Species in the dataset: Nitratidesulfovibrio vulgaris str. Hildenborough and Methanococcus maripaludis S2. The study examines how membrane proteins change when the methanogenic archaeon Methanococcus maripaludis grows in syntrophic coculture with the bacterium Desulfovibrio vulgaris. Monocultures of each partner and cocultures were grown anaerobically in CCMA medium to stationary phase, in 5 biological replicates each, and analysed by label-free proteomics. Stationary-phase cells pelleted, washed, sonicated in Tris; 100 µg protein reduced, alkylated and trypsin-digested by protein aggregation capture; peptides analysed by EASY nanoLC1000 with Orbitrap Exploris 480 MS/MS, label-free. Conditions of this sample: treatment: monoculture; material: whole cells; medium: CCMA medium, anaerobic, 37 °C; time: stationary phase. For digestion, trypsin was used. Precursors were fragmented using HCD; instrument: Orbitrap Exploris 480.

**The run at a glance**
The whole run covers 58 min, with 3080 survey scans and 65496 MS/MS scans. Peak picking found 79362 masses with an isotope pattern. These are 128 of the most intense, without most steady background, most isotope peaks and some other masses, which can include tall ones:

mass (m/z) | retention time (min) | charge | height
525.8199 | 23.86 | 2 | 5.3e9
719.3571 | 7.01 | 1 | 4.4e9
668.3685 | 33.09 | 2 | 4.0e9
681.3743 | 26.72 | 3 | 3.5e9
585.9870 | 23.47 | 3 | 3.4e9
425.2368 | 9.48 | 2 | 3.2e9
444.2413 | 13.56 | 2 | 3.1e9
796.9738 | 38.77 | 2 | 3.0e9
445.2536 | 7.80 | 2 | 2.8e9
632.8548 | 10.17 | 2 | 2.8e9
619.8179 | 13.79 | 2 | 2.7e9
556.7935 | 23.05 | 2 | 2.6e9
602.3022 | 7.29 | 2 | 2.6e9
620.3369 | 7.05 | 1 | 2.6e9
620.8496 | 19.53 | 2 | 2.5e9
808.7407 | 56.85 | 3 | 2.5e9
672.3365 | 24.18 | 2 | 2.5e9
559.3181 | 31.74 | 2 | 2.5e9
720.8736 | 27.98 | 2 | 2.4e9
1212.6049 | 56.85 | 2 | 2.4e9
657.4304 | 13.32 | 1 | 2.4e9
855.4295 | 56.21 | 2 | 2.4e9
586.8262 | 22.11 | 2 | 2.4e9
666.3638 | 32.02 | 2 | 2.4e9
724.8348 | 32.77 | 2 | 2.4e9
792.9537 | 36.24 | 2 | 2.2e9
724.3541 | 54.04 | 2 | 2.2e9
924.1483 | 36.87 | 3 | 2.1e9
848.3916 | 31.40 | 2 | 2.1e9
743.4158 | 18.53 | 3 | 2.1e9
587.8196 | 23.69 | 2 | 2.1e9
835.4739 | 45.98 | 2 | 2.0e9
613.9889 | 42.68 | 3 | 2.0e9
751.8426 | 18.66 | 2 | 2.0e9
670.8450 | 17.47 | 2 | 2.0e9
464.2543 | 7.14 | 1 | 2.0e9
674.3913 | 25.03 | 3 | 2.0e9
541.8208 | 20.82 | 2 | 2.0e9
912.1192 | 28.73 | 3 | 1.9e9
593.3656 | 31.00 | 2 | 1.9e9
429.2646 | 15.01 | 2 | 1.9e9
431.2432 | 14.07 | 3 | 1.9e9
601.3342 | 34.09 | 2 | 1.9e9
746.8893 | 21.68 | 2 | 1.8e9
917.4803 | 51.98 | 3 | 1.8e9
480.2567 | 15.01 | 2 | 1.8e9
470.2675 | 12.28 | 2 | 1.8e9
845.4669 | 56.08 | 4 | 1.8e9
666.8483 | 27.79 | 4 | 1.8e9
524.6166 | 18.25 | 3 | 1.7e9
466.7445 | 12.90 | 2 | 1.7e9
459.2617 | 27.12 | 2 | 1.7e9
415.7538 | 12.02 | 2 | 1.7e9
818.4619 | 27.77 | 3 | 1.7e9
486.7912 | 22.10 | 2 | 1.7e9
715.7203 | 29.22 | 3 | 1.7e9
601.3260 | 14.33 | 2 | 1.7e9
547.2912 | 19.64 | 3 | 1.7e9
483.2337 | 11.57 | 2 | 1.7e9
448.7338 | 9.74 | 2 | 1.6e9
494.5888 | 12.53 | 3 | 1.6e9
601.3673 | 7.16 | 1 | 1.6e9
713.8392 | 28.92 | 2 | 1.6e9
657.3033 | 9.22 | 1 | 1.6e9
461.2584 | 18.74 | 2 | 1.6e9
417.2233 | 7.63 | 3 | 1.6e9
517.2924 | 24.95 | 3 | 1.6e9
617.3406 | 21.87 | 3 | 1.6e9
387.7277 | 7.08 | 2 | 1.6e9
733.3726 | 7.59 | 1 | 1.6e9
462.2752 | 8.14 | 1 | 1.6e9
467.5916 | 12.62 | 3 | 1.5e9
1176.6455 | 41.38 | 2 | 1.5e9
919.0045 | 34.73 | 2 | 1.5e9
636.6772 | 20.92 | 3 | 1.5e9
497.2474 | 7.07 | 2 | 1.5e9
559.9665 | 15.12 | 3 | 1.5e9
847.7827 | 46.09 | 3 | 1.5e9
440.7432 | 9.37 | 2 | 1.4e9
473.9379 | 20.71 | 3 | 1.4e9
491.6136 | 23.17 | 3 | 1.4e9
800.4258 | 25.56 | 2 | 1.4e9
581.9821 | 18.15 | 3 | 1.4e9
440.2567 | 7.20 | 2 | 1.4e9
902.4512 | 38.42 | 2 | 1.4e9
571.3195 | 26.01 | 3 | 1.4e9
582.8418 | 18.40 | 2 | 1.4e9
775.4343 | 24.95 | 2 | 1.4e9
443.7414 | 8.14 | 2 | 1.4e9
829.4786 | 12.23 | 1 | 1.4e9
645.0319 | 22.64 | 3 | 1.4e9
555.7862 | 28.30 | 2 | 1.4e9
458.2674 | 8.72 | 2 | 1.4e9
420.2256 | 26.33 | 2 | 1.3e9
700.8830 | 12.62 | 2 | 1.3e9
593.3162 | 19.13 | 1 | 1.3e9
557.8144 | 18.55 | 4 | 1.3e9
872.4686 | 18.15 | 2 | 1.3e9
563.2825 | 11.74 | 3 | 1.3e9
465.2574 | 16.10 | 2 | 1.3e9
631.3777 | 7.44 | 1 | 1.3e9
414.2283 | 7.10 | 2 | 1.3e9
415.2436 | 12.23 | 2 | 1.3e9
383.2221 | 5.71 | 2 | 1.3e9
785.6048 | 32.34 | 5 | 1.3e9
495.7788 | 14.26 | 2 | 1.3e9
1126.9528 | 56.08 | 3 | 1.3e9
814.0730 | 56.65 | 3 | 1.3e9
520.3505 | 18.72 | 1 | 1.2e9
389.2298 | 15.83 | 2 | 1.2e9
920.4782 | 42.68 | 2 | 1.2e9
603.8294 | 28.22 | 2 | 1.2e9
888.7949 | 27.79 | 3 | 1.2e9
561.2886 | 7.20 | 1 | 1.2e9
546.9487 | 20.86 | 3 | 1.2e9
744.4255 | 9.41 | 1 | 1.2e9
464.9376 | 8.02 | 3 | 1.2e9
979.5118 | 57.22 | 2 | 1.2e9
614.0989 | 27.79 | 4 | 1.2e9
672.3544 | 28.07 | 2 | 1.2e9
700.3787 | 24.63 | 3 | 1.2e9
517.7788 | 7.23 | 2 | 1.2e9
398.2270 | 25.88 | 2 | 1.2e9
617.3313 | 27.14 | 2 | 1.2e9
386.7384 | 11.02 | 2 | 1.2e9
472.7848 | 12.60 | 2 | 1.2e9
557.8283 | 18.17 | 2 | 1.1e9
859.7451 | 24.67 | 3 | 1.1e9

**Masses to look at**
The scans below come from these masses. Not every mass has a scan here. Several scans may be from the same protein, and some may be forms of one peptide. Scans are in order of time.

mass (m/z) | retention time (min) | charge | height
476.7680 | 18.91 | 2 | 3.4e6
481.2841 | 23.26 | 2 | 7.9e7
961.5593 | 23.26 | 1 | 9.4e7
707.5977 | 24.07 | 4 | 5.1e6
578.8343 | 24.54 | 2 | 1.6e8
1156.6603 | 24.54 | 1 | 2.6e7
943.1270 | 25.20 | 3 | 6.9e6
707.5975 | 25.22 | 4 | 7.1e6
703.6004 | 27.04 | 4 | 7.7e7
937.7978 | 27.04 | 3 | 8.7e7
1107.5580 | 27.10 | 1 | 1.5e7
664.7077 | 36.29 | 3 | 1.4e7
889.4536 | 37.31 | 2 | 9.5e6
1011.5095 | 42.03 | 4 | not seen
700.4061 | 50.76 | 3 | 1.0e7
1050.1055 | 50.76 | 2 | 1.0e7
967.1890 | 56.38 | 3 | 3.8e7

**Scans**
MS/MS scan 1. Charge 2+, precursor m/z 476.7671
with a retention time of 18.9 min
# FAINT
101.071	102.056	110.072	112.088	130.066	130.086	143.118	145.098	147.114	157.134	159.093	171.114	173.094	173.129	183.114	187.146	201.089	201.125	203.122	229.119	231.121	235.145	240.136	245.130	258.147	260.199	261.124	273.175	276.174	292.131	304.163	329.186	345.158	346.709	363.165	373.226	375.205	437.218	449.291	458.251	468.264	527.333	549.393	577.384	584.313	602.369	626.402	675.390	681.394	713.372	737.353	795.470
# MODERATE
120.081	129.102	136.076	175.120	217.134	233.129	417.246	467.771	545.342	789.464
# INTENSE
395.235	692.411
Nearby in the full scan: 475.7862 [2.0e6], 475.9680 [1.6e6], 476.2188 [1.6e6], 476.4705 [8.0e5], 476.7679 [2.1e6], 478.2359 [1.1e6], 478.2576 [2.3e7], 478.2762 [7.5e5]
Peptide call: YPFKIER (99%)
From: Cell division protein FtsZ (ftsz2, Q6LX52)
Explained peaks:
| m/z | ion |
|---|---|
| 102.06 | immonium E |
| 112.09 | immonium R-NH3 |
| 120.08 | immonium F |
| 136.08 | immonium Y |
| 175.12 | y1 |
| 217.13 | internal PF-CO |
| 233.13 | a2 |
| 245.13 | internal PF |
| 261.12 | b2 |
| 273.18 | y4++ |
| 276.17 | internal FK |
| 304.16 | y2 |
| 346.71 | y5++ |
| 373.23 | internal PFK |
| 395.24 | y6++ |
| 417.25 | y3 |
| 527.33 | y4-H2O |
| 545.34 | y4 |
| 675.39 | y5-NH3 |
| 692.41 | y5 |
| 789.46 | y6 |

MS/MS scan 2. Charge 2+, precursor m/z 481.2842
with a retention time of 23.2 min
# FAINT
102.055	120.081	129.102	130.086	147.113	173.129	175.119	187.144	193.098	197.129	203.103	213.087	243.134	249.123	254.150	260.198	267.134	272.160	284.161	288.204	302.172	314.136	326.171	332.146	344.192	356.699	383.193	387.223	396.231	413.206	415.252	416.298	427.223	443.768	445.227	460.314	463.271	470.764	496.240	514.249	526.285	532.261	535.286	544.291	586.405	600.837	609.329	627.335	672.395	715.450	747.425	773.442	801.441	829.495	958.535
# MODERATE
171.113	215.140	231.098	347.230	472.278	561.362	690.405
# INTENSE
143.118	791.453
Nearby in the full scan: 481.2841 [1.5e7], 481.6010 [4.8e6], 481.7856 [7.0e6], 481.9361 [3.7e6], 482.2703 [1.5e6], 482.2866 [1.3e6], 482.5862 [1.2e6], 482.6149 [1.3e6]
Peptide call: GITETISLK (99%)
From: Cell division protein FtsZ (ftsz2, Q6LX52)
Explained peaks:
| m/z | ion |
|---|---|
| 102.06 | immonium E |
| 129.10 | y1-H2O |
| 130.09 | y1-NH3 |
| 143.12 | a2 |
| 147.11 | y1 |
| 171.11 | b2 |
| 187.14 | internal IT-CO |
| 197.13 | internal IT-H2O |
| 203.10 | internal TE-CO |
| 213.09 | internal TE-H2O |
| 215.14 | internal IT |
| 231.10 | internal TE |
| 254.15 | b3-H2O |
| 260.20 | y2 |
| 272.16 | b3 |
| 284.16 | internal TIS-H2O |
| 302.17 | internal TIS |
| 314.14 | internal TET-H2O |
| 332.15 | internal TET |
| 347.23 | y3 |
| 383.19 | b4-H2O |
| 387.22 | y7-H2O++ |
| 396.23 | y7++ |
| 443.77 | y8-H2O++ |
| 445.23 | internal ITET |
| 460.31 | y4 |
| 472.28 | parent-H2O++ |
| 561.36 | y5 |
| 672.40 | y6-H2O |
| 690.41 | y6 |
| 773.44 | y7-H2O |
| 791.45 | y7 |

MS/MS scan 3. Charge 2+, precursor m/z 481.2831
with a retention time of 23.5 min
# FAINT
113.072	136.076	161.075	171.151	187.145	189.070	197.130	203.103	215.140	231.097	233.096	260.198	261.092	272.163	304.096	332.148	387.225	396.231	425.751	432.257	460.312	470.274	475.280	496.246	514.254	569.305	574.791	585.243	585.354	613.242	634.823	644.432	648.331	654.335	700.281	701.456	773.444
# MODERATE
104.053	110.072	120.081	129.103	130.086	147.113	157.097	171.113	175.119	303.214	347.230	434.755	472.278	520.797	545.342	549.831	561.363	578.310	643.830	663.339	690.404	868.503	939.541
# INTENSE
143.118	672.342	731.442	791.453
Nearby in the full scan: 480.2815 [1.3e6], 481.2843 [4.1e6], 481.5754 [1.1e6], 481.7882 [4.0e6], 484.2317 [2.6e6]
The same precursor as scan 2 and at about the same time. The peaks in common include scan 2's y1, y2, y3, y4, y5, y6, y7 and y7++.
Peptide call: GITETISLK (99%)
From: Cell division protein FtsZ (ftsz2, Q6LX52)
Explained peaks:
| m/z | ion |
|---|---|
| 129.10 | y1-H2O |
| 130.09 | y1-NH3 |
| 143.12 | a2 |
| 147.11 | y1 |
| 171.11 | b2 |
| 260.20 | y2 |
| 272.16 | b3 |
| 332.15 | internal TET |
| 347.23 | y3 |
| 387.23 | y7-H2O++ |
| 396.23 | y7++ |
| 460.31 | y4 |
| 472.28 | parent-H2O++ |
| 561.36 | y5 |
| 690.40 | y6 |
| 773.44 | y7-H2O |
| 791.45 | y7 |

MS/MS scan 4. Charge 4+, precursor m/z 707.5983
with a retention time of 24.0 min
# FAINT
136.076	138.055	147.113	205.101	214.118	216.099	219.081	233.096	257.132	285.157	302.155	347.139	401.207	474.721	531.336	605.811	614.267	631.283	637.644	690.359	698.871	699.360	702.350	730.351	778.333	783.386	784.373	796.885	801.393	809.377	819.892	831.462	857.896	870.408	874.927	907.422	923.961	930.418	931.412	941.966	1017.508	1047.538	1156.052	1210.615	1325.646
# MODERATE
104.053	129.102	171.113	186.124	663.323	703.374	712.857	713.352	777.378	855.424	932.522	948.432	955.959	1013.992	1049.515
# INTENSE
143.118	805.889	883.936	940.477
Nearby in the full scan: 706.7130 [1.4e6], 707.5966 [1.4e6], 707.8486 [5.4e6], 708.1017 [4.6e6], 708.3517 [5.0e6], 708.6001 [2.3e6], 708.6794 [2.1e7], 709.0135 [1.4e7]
Peptide call: AVMTNGGVAM[Oxidation]IGVGEVDYDTKGDRVEK (99%)
From: Cell division protein FtsZ (ftsz2, Q6LX52)
Explained peaks:
| m/z | ion |
|---|---|
| 104.05 | immonium M |
| 129.10 | y1-H2O |
| 136.08 | immonium Y |
| 143.12 | a2 |
| 147.11 | y1 |
| 171.11 | b2 |
| 186.12 | internal KG |
| 205.10 | internal MT-CO |
| 214.12 | internal GGV |
| 216.10 | internal TN |
| 219.08 | internal AM[Oxidation] |
| 233.10 | internal MT |
| 285.16 | internal GGVA |
| 302.16 | b3 |
| 347.14 | internal MTN |
| 605.81 | y10++ |
| 614.27 | b7-NH3 |
| 631.28 | b7 |
| 663.32 | y11++ |
| 703.37 | y6 |
| 712.86 | y12++ |
| 730.35 | b8 |
| 777.38 | y13++ |
| 783.39 | b9-H2O |
| 784.37 | b9-NH3 |
| 796.89 | y14-H2O++ |
| 801.39 | b9 |
| 805.89 | y14++ |
| 831.46 | y7 |
| 855.42 | y15++ |
| 874.93 | y16-H2O++ |
| 883.94 | y16++ |
| 930.42 | b10-H2O |
| 931.41 | b10-NH3 |
| 932.52 | y8 |
| 940.48 | y17++ |
| 948.43 | b10 |
| 1013.99 | y18++ |
| 1017.51 | y19-CH4SO++ |
| 1047.54 | y9 |
| 1049.52 | y19++ |
| 1210.62 | y10 |
| 1325.65 | y11 |

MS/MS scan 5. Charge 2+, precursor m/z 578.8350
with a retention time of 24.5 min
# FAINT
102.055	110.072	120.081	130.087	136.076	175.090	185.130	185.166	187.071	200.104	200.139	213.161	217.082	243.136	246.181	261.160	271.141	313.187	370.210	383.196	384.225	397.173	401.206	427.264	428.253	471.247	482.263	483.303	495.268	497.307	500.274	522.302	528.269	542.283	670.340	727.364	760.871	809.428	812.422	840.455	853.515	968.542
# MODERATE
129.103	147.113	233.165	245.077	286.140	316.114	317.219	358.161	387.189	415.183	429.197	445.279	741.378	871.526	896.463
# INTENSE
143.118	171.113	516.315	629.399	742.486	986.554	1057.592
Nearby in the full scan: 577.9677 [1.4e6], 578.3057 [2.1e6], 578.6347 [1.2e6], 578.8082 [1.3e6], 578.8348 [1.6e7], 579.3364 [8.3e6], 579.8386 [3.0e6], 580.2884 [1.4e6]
Peptide call: VADEIIAQAVK (99%)
From: Cell division protein FtsZ (ftsz2, Q6LX52)
Explained peaks:
| m/z | ion |
|---|---|
| 102.06 | immonium E |
| 129.10 | y1-H2O |
| 130.09 | y1-NH3 |
| 143.12 | a2 |
| 147.11 | y1 |
| 171.11 | b2 |
| 185.13 | internal IA |
| 187.07 | internal AD |
| 200.10 | internal AQ |
| 217.08 | internal DE-CO |
| 243.14 | internal EI |
| 245.08 | internal DE |
| 246.18 | y2 |
| 271.14 | internal AQA |
| 286.14 | b3 |
| 313.19 | internal IAQ |
| 316.11 | internal ADE |
| 317.22 | y3 |
| 358.16 | internal DEI |
| 370.21 | internal AQAV |
| 384.23 | internal IAQA |
| 387.19 | a4 |
| 397.17 | b4-H2O |
| 415.18 | b4 |
| 427.26 | y8-H2O++ |
| 428.25 | y4-NH3 |
| 429.20 | internal ADEI |
| 445.28 | y4 |
| 471.25 | internal DEII |
| 500.27 | a5 |
| 516.32 | y5 |
| 528.27 | b5 |
| 629.40 | y6 |
| 742.49 | y7 |
| 840.46 | b8 |
| 853.52 | y8-H2O |
| 871.53 | y8 |
| 968.54 | y9-H2O |
| 986.55 | y9 |
| 1057.59 | y10 |

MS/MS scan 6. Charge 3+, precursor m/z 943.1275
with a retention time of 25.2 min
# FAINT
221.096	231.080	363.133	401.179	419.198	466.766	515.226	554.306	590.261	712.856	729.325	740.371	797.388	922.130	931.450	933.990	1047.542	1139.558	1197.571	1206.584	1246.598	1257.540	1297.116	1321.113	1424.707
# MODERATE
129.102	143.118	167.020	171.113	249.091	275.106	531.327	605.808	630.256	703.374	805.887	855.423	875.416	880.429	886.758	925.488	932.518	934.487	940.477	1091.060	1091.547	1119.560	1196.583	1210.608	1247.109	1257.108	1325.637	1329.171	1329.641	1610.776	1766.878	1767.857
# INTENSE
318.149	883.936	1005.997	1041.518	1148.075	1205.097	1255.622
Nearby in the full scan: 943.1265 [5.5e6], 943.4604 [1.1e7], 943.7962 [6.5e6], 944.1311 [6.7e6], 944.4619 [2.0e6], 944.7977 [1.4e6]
Same neutral mass as scan 4, in a different charge state. A modification may sit on another residue here, which would move the fragments between the two sites. Recurring here: that scan's y10, y10++, y11, y12++, y14++, y15++, y16++ and y17++.
Peptide call: AVM[Oxidation]TNGGVAMIGVGEVDYDTKGDRVEK (99%)
From: Cell division protein FtsZ (ftsz2, Q6LX52)
Explained peaks:
| m/z | ion |
|---|---|
| 129.10 | y1-H2O |
| 143.12 | a2 |
| 171.11 | b2 |
| 221.10 | internal M[Oxidation]T-CO |
| 231.08 | internal M[Oxidation]T-H2O |
| 249.09 | internal M[Oxidation]T |
| 318.15 | b3 |
| 363.13 | internal M[Oxidation]TN |
| 419.20 | b4 |
| 466.77 | y8++ |
| 515.23 | b5-H2O |
| 531.33 | y4 |
| 590.26 | b6 |
| 605.81 | y10++ |
| 630.26 | b7-NH3 |
| 703.37 | y6 |
| 712.86 | y12++ |
| 729.33 | b8-NH3 |
| 805.89 | y14++ |
| 855.42 | y15++ |
| 875.42 | y16-NH3++ |
| 883.94 | y16++ |
| 932.52 | y8 |
| 940.48 | y17++ |
| 1006.00 | y18++ |
| 1041.52 | y19++ |
| 1047.54 | y9 |
| 1091.06 | y20++ |
| 1119.56 | y21++ |
| 1139.56 | y22-NH3++ |
| 1148.08 | y22++ |
| 1196.58 | y23-NH3++ |
| 1205.10 | y23++ |
| 1210.61 | y10 |
| 1246.60 | y24-H2O++ |
| 1247.11 | y24-NH3++ |
| 1255.62 | y24++ |
| 1325.64 | y11 |
| 1424.71 | y12 |
| 1610.78 | y14 |
| 1766.88 | y16 |

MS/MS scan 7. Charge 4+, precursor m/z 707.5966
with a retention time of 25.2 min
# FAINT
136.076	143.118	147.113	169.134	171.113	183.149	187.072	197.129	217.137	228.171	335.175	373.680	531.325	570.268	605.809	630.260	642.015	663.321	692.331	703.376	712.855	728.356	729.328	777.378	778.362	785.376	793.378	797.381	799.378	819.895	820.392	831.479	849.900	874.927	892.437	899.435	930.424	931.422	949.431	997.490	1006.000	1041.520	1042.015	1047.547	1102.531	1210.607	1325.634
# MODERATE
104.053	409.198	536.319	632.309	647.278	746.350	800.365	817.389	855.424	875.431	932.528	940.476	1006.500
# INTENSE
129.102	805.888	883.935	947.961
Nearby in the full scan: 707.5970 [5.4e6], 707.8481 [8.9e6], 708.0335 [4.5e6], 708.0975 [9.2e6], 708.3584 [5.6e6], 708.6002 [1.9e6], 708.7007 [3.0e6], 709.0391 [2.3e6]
Same neutral mass as scan 6, in a different charge state and at about the same time. The peaks in common include that scan's y11, y12++, y14++, y15++, y16++, y17++, y18++ and y19++.
Peptide call: AVM[Oxidation]TNGGVAMIGVGEVDYDTKGDRVEK (99%)
From: Cell division protein FtsZ (ftsz2, Q6LX52)
Explained peaks:
| m/z | ion |
|---|---|
| 104.05 | immonium M |
| 129.10 | y1-H2O |
| 136.08 | immonium Y |
| 143.12 | a2 |
| 147.11 | y1 |
| 171.11 | b2 |
| 187.07 | internal GE |
| 531.33 | y4 |
| 605.81 | y10++ |
| 630.26 | b7-NH3 |
| 647.28 | b7 |
| 663.32 | y11++ |
| 703.38 | y6 |
| 712.86 | y12++ |
| 729.33 | b8-NH3 |
| 746.35 | b8 |
| 777.38 | y13++ |
| 797.38 | y14-NH3++ |
| 799.38 | b9-H2O |
| 800.37 | b9-NH3 |
| 805.89 | y14++ |
| 817.39 | b9 |
| 831.48 | y7 |
| 855.42 | y15++ |
| 874.93 | y16-H2O++ |
| 875.43 | y16-H2O++ iso1 |
| 883.94 | y16++ |
| 930.42 | b10-H2O |
| 932.53 | y8 |
| 940.48 | y17++ |
| 997.49 | y18-NH3++ |
| 1006.00 | y18++ |
| 1006.50 | y18++ iso1 |
| 1041.52 | y19++ |
| 1042.02 | y19++ iso1 |
| 1047.55 | y9 |
| 1210.61 | y10 |
| 1325.63 | y11 |

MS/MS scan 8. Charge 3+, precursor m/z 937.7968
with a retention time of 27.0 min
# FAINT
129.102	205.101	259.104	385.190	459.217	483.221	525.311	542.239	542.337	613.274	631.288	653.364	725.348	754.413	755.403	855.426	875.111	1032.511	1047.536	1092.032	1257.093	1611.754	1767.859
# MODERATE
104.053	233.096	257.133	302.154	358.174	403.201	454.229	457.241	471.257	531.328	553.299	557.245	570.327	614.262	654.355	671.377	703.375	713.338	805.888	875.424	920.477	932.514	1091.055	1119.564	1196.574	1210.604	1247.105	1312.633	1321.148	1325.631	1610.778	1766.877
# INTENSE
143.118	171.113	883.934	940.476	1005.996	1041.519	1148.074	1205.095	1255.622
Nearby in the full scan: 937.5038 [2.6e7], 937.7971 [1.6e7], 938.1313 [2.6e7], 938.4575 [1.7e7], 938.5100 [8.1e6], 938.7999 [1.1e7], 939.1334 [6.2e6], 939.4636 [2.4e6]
Against scan 7, the neutral mass is about 15.99 Da lighter. Shared peaks include scan 7's y10, y11, y14++, y15++, y16++, y17++, y18++ and y19++. Moved by the same mass: that scan's b7 to 631.29.
Peptide call: AVMTNGGVAMIGVGEVDYDTKGDRVEK (99%)
From: Cell division protein FtsZ (ftsz2, Q6LX52)
Explained peaks:
| m/z | ion |
|---|---|
| 104.05 | immonium M |
| 129.10 | y1-H2O |
| 143.12 | a2 |
| 171.11 | b2 |
| 205.10 | internal MT-CO |
| 233.10 | internal MT |
| 302.15 | b3 |
| 385.19 | b4-H2O |
| 403.20 | b4 |
| 531.33 | y4 |
| 557.25 | b6-NH3 |
| 613.27 | b7-H2O |
| 614.26 | b7-NH3 |
| 631.29 | b7 |
| 703.38 | y6 |
| 713.34 | b8-NH3 |
| 805.89 | y14++ |
| 855.43 | y15++ |
| 875.42 | y16-NH3++ |
| 883.93 | y16++ |
| 932.51 | y8 |
| 940.48 | y17++ |
| 1006.00 | y18++ |
| 1032.51 | y19-H2O++ |
| 1041.52 | y19++ |
| 1047.54 | y9 |
| 1091.06 | y20++ |
| 1119.56 | y21++ |
| 1148.07 | y22++ |
| 1196.57 | y23-NH3++ |
| 1205.10 | y23++ |
| 1210.60 | y10 |
| 1247.11 | y24-NH3++ |
| 1255.62 | y24++ |
| 1312.63 | y25-NH3++ |
| 1321.15 | y25++ |
| 1325.63 | y11 |
| 1610.78 | y14 |
| 1766.88 | y16 |

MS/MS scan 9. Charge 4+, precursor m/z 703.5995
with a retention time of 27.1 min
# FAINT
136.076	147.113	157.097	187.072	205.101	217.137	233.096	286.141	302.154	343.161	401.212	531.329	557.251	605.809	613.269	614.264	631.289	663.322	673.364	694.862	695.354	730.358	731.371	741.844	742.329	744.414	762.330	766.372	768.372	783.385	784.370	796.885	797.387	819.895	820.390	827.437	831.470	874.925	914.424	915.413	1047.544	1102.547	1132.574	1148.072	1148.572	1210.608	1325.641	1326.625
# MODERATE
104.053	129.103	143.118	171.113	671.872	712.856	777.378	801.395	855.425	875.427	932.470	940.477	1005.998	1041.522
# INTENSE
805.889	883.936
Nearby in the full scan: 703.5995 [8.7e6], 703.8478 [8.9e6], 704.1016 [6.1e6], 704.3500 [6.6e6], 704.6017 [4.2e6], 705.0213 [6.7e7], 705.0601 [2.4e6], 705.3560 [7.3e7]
Same neutral mass as scan 8, in a different charge state and at about the same time. The peaks in common include scan 8's y11, y14++, y15++, y16++, y17++, y18++, y19++ and y22++.
Peptide call: AVMTNGGVAMIGVGEVDYDTKGDRVEK (99%)
From: Cell division protein FtsZ (ftsz2, Q6LX52)
Explained peaks:
| m/z | ion |
|---|---|
| 104.05 | immonium M |
| 129.10 | y1-H2O |
| 136.08 | immonium Y |
| 143.12 | a2 |
| 147.11 | y1 |
| 157.10 | internal GV |
| 171.11 | b2 |
| 187.07 | internal GE |
| 205.10 | internal MT-CO |
| 233.10 | internal MT |
| 286.14 | internal VGE |
| 302.15 | b3 |
| 343.16 | internal GVGE |
| 531.33 | y4 |
| 605.81 | y10++ |
| 614.26 | b7-NH3 |
| 631.29 | b7 |
| 663.32 | y11++ |
| 712.86 | y12++ |
| 730.36 | b8 |
| 768.37 | y13-H2O++ |
| 777.38 | y13++ |
| 783.39 | b9-H2O |
| 784.37 | b9-NH3 |
| 796.89 | y14-H2O++ |
| 797.39 | y14-H2O++ iso1 |
| 801.40 | b9 |
| 805.89 | y14++ |
| 831.47 | y7 |
| 855.43 | y15++ |
| 874.93 | y16-H2O++ |
| 875.43 | y16-NH3++ |
| 883.94 | y16++ |
| 914.42 | b10-H2O |
| 915.41 | b10-NH3 |
| 940.48 | y17++ |
| 1006.00 | y18++ |
| 1041.52 | y19++ |
| 1047.54 | y9 |
| 1102.55 | b12 |
| 1148.07 | y22++ |
| 1148.57 | y22++ iso1 |
| 1210.61 | y10 |
| 1325.64 | y11 |

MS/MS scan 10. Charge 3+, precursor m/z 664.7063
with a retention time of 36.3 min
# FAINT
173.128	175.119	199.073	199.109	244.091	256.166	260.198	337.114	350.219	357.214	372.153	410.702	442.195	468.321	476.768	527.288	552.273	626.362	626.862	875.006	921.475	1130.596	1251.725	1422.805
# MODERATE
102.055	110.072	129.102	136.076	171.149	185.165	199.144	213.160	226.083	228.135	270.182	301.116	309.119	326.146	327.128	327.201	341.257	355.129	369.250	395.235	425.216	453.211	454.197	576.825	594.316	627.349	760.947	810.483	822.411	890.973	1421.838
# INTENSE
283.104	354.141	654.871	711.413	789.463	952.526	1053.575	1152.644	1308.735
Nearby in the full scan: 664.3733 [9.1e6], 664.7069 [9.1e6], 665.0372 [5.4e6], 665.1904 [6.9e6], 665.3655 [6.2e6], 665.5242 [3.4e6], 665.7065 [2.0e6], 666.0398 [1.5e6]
Peptide call: ENGAVVIGVVTYPFKIER isolated at M+1 (99%)
From: Cell division protein FtsZ (ftsz2, Q6LX52)
Explained peaks:
| m/z | ion |
|---|---|
| 102.06 | a1 |
| 136.08 | immonium Y |
| 171.15 | internal VV-CO |
| 175.12 | y1 |
| 185.17 | internal VI-CO |
| 199.14 | internal VV |
| 213.16 | internal VI |
| 226.08 | b2-H2O |
| 228.14 | internal GAV |
| 244.09 | b2 |
| 256.17 | internal GVV |
| 270.18 | internal AVV |
| 283.10 | b3-H2O |
| 301.12 | b3 |
| 327.20 | internal GAVV |
| 354.14 | b4-H2O |
| 355.13 | b4-NH3 |
| 357.21 | internal GVVT |
| 369.25 | internal VVIG |
| 372.15 | b4 |
| 395.24 | y6++ |
| 453.21 | b5-H2O |
| 454.20 | b5-NH3 |
| 476.77 | y7++ |
| 527.29 | y8++ |
| 576.83 | y9++ |
| 626.36 | y10++ |
| 626.86 | y10++ iso1 |
| 654.87 | y11++ |
| 711.41 | y12++ |
| 760.95 | y13++ |
| 789.46 | y6 |
| 810.48 | y14++ |
| 952.53 | y7 |
| 1053.58 | y8 |
| 1152.64 | y9 |
| 1308.74 | y11 |

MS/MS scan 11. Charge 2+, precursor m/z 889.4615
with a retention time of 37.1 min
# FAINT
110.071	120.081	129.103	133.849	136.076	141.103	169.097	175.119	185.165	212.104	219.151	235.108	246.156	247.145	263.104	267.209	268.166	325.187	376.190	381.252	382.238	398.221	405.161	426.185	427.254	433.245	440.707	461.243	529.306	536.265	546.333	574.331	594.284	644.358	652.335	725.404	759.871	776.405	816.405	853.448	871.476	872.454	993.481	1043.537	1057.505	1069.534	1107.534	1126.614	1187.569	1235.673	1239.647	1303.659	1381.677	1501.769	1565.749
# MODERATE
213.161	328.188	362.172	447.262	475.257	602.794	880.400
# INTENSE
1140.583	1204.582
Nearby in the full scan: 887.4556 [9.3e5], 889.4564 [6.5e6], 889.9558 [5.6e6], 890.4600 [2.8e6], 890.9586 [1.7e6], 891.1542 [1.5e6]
Peptide call: LVDFVPNLPM[Oxidation]NEAFR (90%)
From: Cell division protein FtsZ (ftsz2, Q6LX52)
Explained peaks:
| m/z | ion |
|---|---|
| 120.08 | immonium F |
| 175.12 | y1 |
| 185.17 | a2 |
| 212.10 | internal PN |
| 213.16 | b2 |
| 219.15 | internal FV-CO |
| 235.11 | internal DF-CO |
| 247.15 | internal FV |
| 263.10 | internal DF |
| 325.19 | internal PNL |
| 328.19 | b3 |
| 362.17 | internal VDF |
| 440.71 | y7++ |
| 447.26 | a4 |
| 461.24 | internal VDFV |
| 475.26 | b4 |
| 546.33 | a5 |
| 574.33 | b5 |
| 594.28 | y10-NH3++ |
| 602.79 | y10++ |
| 652.34 | y11++ |
| 816.41 | y7-CH4SO |
| 880.40 | y7 |
| 993.48 | y8 |
| 1043.54 | y9-CH4SO |
| 1107.53 | y9 |
| 1140.58 | y10-CH4SO |
| 1187.57 | y10-NH3 |
| 1204.58 | y10 |
| 1239.65 | y11-CH4SO |
| 1303.66 | y11 |
| 1565.75 | y13 |

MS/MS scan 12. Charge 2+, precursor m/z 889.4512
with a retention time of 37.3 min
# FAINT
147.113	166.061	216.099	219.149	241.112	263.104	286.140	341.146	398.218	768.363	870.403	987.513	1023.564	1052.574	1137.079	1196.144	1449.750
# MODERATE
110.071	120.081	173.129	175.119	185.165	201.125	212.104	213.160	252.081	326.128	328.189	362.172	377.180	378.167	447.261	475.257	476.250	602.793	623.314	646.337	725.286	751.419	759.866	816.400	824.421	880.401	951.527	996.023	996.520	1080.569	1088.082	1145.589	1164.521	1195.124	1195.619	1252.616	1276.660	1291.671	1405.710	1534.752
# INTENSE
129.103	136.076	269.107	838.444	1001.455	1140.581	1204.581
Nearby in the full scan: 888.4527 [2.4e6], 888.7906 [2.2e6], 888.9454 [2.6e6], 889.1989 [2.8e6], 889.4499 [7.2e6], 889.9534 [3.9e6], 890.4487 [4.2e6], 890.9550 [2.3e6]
The same precursor as scan 11 and at about the same time. Shared peaks include that scan's b2, b3, b4, y1, y7, y10 and y10++.
Peptide call: LVDFVPNLPM[Oxidation]NEAFR (90%)
From: Cell division protein FtsZ (ftsz2, Q6LX52)
Explained peaks:
| m/z | ion |
|---|---|
| 120.08 | immonium F |
| 175.12 | y1 |
| 185.17 | a2 |
| 213.16 | b2 |
| 328.19 | b3 |
| 447.26 | a4 |
| 475.26 | b4 |
| 602.79 | y10++ |
| 816.40 | y7-CH4SO |
| 880.40 | y7 |
| 1140.58 | y10-CH4SO |
| 1204.58 | y10 |

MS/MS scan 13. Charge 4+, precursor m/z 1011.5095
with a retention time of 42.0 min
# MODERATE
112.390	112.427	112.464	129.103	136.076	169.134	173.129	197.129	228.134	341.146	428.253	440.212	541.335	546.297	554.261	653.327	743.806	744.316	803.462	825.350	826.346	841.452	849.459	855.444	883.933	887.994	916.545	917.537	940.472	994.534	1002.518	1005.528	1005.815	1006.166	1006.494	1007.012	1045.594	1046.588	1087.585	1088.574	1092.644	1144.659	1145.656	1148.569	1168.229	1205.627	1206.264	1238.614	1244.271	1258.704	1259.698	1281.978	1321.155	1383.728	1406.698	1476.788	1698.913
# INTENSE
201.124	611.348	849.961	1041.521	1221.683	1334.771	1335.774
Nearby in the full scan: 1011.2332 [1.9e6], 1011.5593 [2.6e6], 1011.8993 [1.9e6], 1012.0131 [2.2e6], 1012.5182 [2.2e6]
Against scan 9, the neutral mass is about 1231.64 Da heavier. Recurring here: that scan's y16++, y17++ and y19++.
Peptide call: SLINIDYADVKAVMTNGGVAMIGVGEVDYDTKGDRVEK (60%)
From: Cell division protein FtsZ (ftsz2, Q6LX52), if the peptide is right
Explained peaks:
| m/z | ion |
|---|---|
| 129.10 | y1-H2O |
| 136.08 | immonium Y |
| 173.13 | a2 |
| 201.12 | b2 |
| 428.25 | b4 |
| 541.34 | b5 |
| 883.93 | y16++ |
| 940.47 | y17++ |
| 1007.01 | parent-H2O++++ |
| 1041.52 | y19++ |
| 1168.23 | y33+++ |
| 1321.16 | y25++ |
| 1406.70 | y12-H2O |
Probable second peptide in the scan: PVAALIREEIEIPENVNVEINGSTVVVK/3 at m/z 1011.23, with b2 197.13, y8 803.46, y9 916.55, y10 1045.59, b10 1092.64, y11 1144.66, b11 1221.68, y12 1258.70, b12 1334.77

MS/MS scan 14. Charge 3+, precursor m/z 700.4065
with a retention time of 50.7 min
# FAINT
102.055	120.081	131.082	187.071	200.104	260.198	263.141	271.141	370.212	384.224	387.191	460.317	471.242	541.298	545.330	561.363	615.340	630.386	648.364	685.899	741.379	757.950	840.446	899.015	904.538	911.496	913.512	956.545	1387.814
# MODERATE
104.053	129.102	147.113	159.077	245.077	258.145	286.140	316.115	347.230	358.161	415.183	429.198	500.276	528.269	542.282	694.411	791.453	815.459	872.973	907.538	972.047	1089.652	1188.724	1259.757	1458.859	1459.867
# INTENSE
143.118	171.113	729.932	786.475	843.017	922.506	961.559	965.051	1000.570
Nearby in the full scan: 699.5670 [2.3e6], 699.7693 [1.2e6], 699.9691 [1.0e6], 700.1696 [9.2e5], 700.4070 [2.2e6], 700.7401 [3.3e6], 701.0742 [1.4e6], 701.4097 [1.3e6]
Relative to scan 5, this peptide measures about 942.54 Da heavier. Shared peaks include that scan's b2, b3, b4, b5, b8 and y1. Moved by the same mass: scan 5's y2 to 1188.72 (y11 here), y3 to 1259.76 (y12 here), y4 to 1387.81 (y13 here), y5 to 1458.86 (y14 here).
Peptide call: VADEIIAQAVKGITETISLK (99%)
From: Cell division protein FtsZ (ftsz2, Q6LX52)
Explained peaks:
| m/z | ion |
|---|---|
| 102.06 | immonium E |
| 129.10 | y1-H2O |
| 143.12 | a2 |
| 147.11 | y1 |
| 159.08 | internal AD-CO |
| 171.11 | b2 |
| 187.07 | internal AD |
| 200.10 | internal AQ |
| 245.08 | internal DE |
| 258.15 | a3 |
| 260.20 | y2 |
| 271.14 | internal AQA |
| 286.14 | b3 |
| 316.12 | internal ADE |
| 347.23 | y3 |
| 358.16 | internal DEI |
| 370.21 | internal AQAV |
| 384.22 | internal IAQA |
| 387.19 | a4 |
| 415.18 | b4 |
| 429.20 | internal ADEI |
| 460.32 | y4 |
| 500.28 | a5 |
| 528.27 | b5 |
| 545.33 | y10++ |
| 561.36 | y5 |
| 630.39 | y12++ |
| 685.90 | y13-NH3++ |
| 694.41 | y13++ |
| 729.93 | y14++ |
| 786.48 | y15++ |
| 791.45 | y7 |
| 840.45 | b8 |
| 843.02 | y16++ |
| 904.54 | y8 |
| 907.54 | y17++ |
| 956.55 | y18-NH3++ |
| 961.56 | y9 |
| 965.05 | y18++ |
| 1000.57 | y19++ |
| 1089.65 | y10 |
| 1188.72 | y11 |
| 1259.76 | y12 |
| 1387.81 | y13 |
| 1458.86 | y14 |
| 1459.87 | y14 iso1 |

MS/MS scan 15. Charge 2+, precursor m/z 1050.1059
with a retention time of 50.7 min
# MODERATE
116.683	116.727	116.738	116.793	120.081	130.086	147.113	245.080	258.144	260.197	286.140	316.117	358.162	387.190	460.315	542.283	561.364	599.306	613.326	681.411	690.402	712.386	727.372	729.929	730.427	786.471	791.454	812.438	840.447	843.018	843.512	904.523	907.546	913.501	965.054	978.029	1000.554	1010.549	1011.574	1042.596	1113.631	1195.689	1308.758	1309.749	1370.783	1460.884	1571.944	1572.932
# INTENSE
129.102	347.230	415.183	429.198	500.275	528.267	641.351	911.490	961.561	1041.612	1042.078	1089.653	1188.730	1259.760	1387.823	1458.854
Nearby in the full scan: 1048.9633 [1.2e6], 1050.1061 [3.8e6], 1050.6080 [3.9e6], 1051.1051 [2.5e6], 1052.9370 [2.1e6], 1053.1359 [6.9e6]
The same neutral mass as scan 14, at another charge and at about the same time. Recurring here: that scan's y13, y14, y14++, y15++, y16++, y17++, y18++ and y19++.
Peptide call: VADEIIAQAVKGITETISLK (99%)
From: Cell division protein FtsZ (ftsz2, Q6LX52)
Explained peaks:
| m/z | ion |
|---|---|
| 129.10 | y1-H2O |
| 130.09 | y1-NH3 |
| 147.11 | y1 |
| 258.14 | a3 |
| 260.20 | y2 |
| 286.14 | b3 |
| 316.12 | internal ADE |
| 347.23 | y3 |
| 358.16 | internal DEI |
| 387.19 | a4 |
| 415.18 | b4 |
| 429.20 | internal ADEI |
| 460.32 | y4 |
| 500.28 | a5 |
| 528.27 | b5 |
| 561.36 | y5 |
| 641.35 | b6 |
| 690.40 | y6 |
| 712.39 | b7 |
| 729.93 | y14++ |
| 730.43 | y14++ iso1 |
| 786.47 | y15++ |
| 791.45 | y7 |
| 840.45 | b8 |
| 843.02 | y16++ |
| 904.52 | y8 |
| 907.55 | y17++ |
| 911.49 | b9 |
| 961.56 | y9 |
| 965.05 | y18++ |
| 1000.55 | y19++ |
| 1010.55 | b10 |
| 1089.65 | y10 |
| 1188.73 | y11 |
| 1195.69 | b12 |
| 1259.76 | y12 |
| 1308.76 | b13 |
| 1370.78 | y13-NH3 |
| 1387.82 | y13 |
| 1458.85 | y14 |
| 1571.94 | y15 |

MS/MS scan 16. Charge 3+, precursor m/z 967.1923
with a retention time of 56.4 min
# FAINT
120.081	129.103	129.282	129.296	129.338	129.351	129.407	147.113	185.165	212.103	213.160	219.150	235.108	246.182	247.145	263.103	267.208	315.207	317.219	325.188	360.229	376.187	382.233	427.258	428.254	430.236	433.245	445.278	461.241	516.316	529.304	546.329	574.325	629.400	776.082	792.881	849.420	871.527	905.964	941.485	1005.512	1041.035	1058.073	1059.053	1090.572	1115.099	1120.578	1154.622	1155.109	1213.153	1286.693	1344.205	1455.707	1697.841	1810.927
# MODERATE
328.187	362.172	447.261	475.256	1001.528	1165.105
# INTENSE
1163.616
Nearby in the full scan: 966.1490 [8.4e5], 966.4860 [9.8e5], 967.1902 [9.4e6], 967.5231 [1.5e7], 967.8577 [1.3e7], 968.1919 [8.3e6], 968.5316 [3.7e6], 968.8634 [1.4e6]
Relative to scan 5, this peptide measures about 1742.90 Da heavier. The peaks in common include scan 5's y1, y2, y3, y4, y5, y6 and y8.
Peptide call: LVDFVPNLPMNEAFRVADEIIAQAVK (99%)
From: Cell division protein FtsZ (ftsz2, Q6LX52)
Explained peaks:
| m/z | ion |
|---|---|
| 120.08 | immonium F |
| 129.10 | y1-H2O |
| 147.11 | y1 |
| 185.17 | a2 |
| 212.10 | internal PN |
| 213.16 | b2 |
| 219.15 | internal FV-CO |
| 235.11 | internal DF-CO |
| 246.18 | y2 |
| 247.15 | internal FV |
| 263.10 | internal DF |
| 315.21 | y6++ |
| 317.22 | y3 |
| 325.19 | internal PNL |
| 328.19 | b3 |
| 362.17 | internal VDF |
| 427.26 | y8-H2O++ |
| 428.25 | y4-NH3 |
| 445.28 | y4 |
| 447.26 | a4 |
| 461.24 | internal VDFV |
| 475.26 | b4 |
| 516.32 | y5 |
| 529.30 | y10++ |
| 546.33 | a5 |
| 574.33 | b5 |
| 629.40 | y6 |
| 871.53 | y8 |
| 1001.53 | y18++ |
| 1058.07 | y19++ |
| 1115.10 | y20++ |
| 1154.62 | y21-H2O++ |
| 1155.11 | y21-NH3++ |
| 1163.62 | y21++ |
| 1213.15 | y22++ |
| 1286.69 | y23++ |
| 1344.21 | y24++ |

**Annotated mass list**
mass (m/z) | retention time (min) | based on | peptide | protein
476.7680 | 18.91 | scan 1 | YPFKIER | ftsz2
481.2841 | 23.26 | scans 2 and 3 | GITETISLK | ftsz2
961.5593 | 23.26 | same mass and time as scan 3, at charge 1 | GITETISLK | ftsz2
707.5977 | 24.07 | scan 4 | AVMTNGGVAM[Oxidation]IGVGEVDYDTKGDRVEK | ftsz2
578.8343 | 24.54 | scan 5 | VADEIIAQAVK | ftsz2
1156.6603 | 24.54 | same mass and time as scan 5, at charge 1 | VADEIIAQAVK | ftsz2
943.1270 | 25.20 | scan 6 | AVM[Oxidation]TNGGVAMIGVGEVDYDTKGDRVEK | ftsz2
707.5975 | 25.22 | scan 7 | AVM[Oxidation]TNGGVAMIGVGEVDYDTKGDRVEK | ftsz2
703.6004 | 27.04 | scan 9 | AVMTNGGVAMIGVGEVDYDTKGDRVEK | ftsz2
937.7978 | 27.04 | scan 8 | AVMTNGGVAMIGVGEVDYDTKGDRVEK | ftsz2
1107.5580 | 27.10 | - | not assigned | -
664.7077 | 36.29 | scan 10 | ENGAVVIGVVTYPFKIER isolated at M+1 | ftsz2
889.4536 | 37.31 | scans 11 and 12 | LVDFVPNLPM[Oxidation]NEAFR | ftsz2
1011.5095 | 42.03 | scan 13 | SLINIDYADVKAVMTNGGVAMIGVGEVDYDTKGDRVEK (uncertain) | ftsz2, if the peptide is right
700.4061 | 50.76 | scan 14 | VADEIIAQAVKGITETISLK | ftsz2
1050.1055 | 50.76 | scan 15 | VADEIIAQAVKGITETISLK | ftsz2
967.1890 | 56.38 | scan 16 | LVDFVPNLPMNEAFRVADEIIAQAVK | ftsz2

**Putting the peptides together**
- Scans 1, 2, 3, 4, 5, 6, 7, 8, 9, 10, 11, 12, 14, 15 and 16: 8 peptides of Cell division protein FtsZ (ftsz2, Q6LX52). These scans cover residues 139-156, 184-218 and 230-256 of its 365 residues. Scan 13 may belong here too.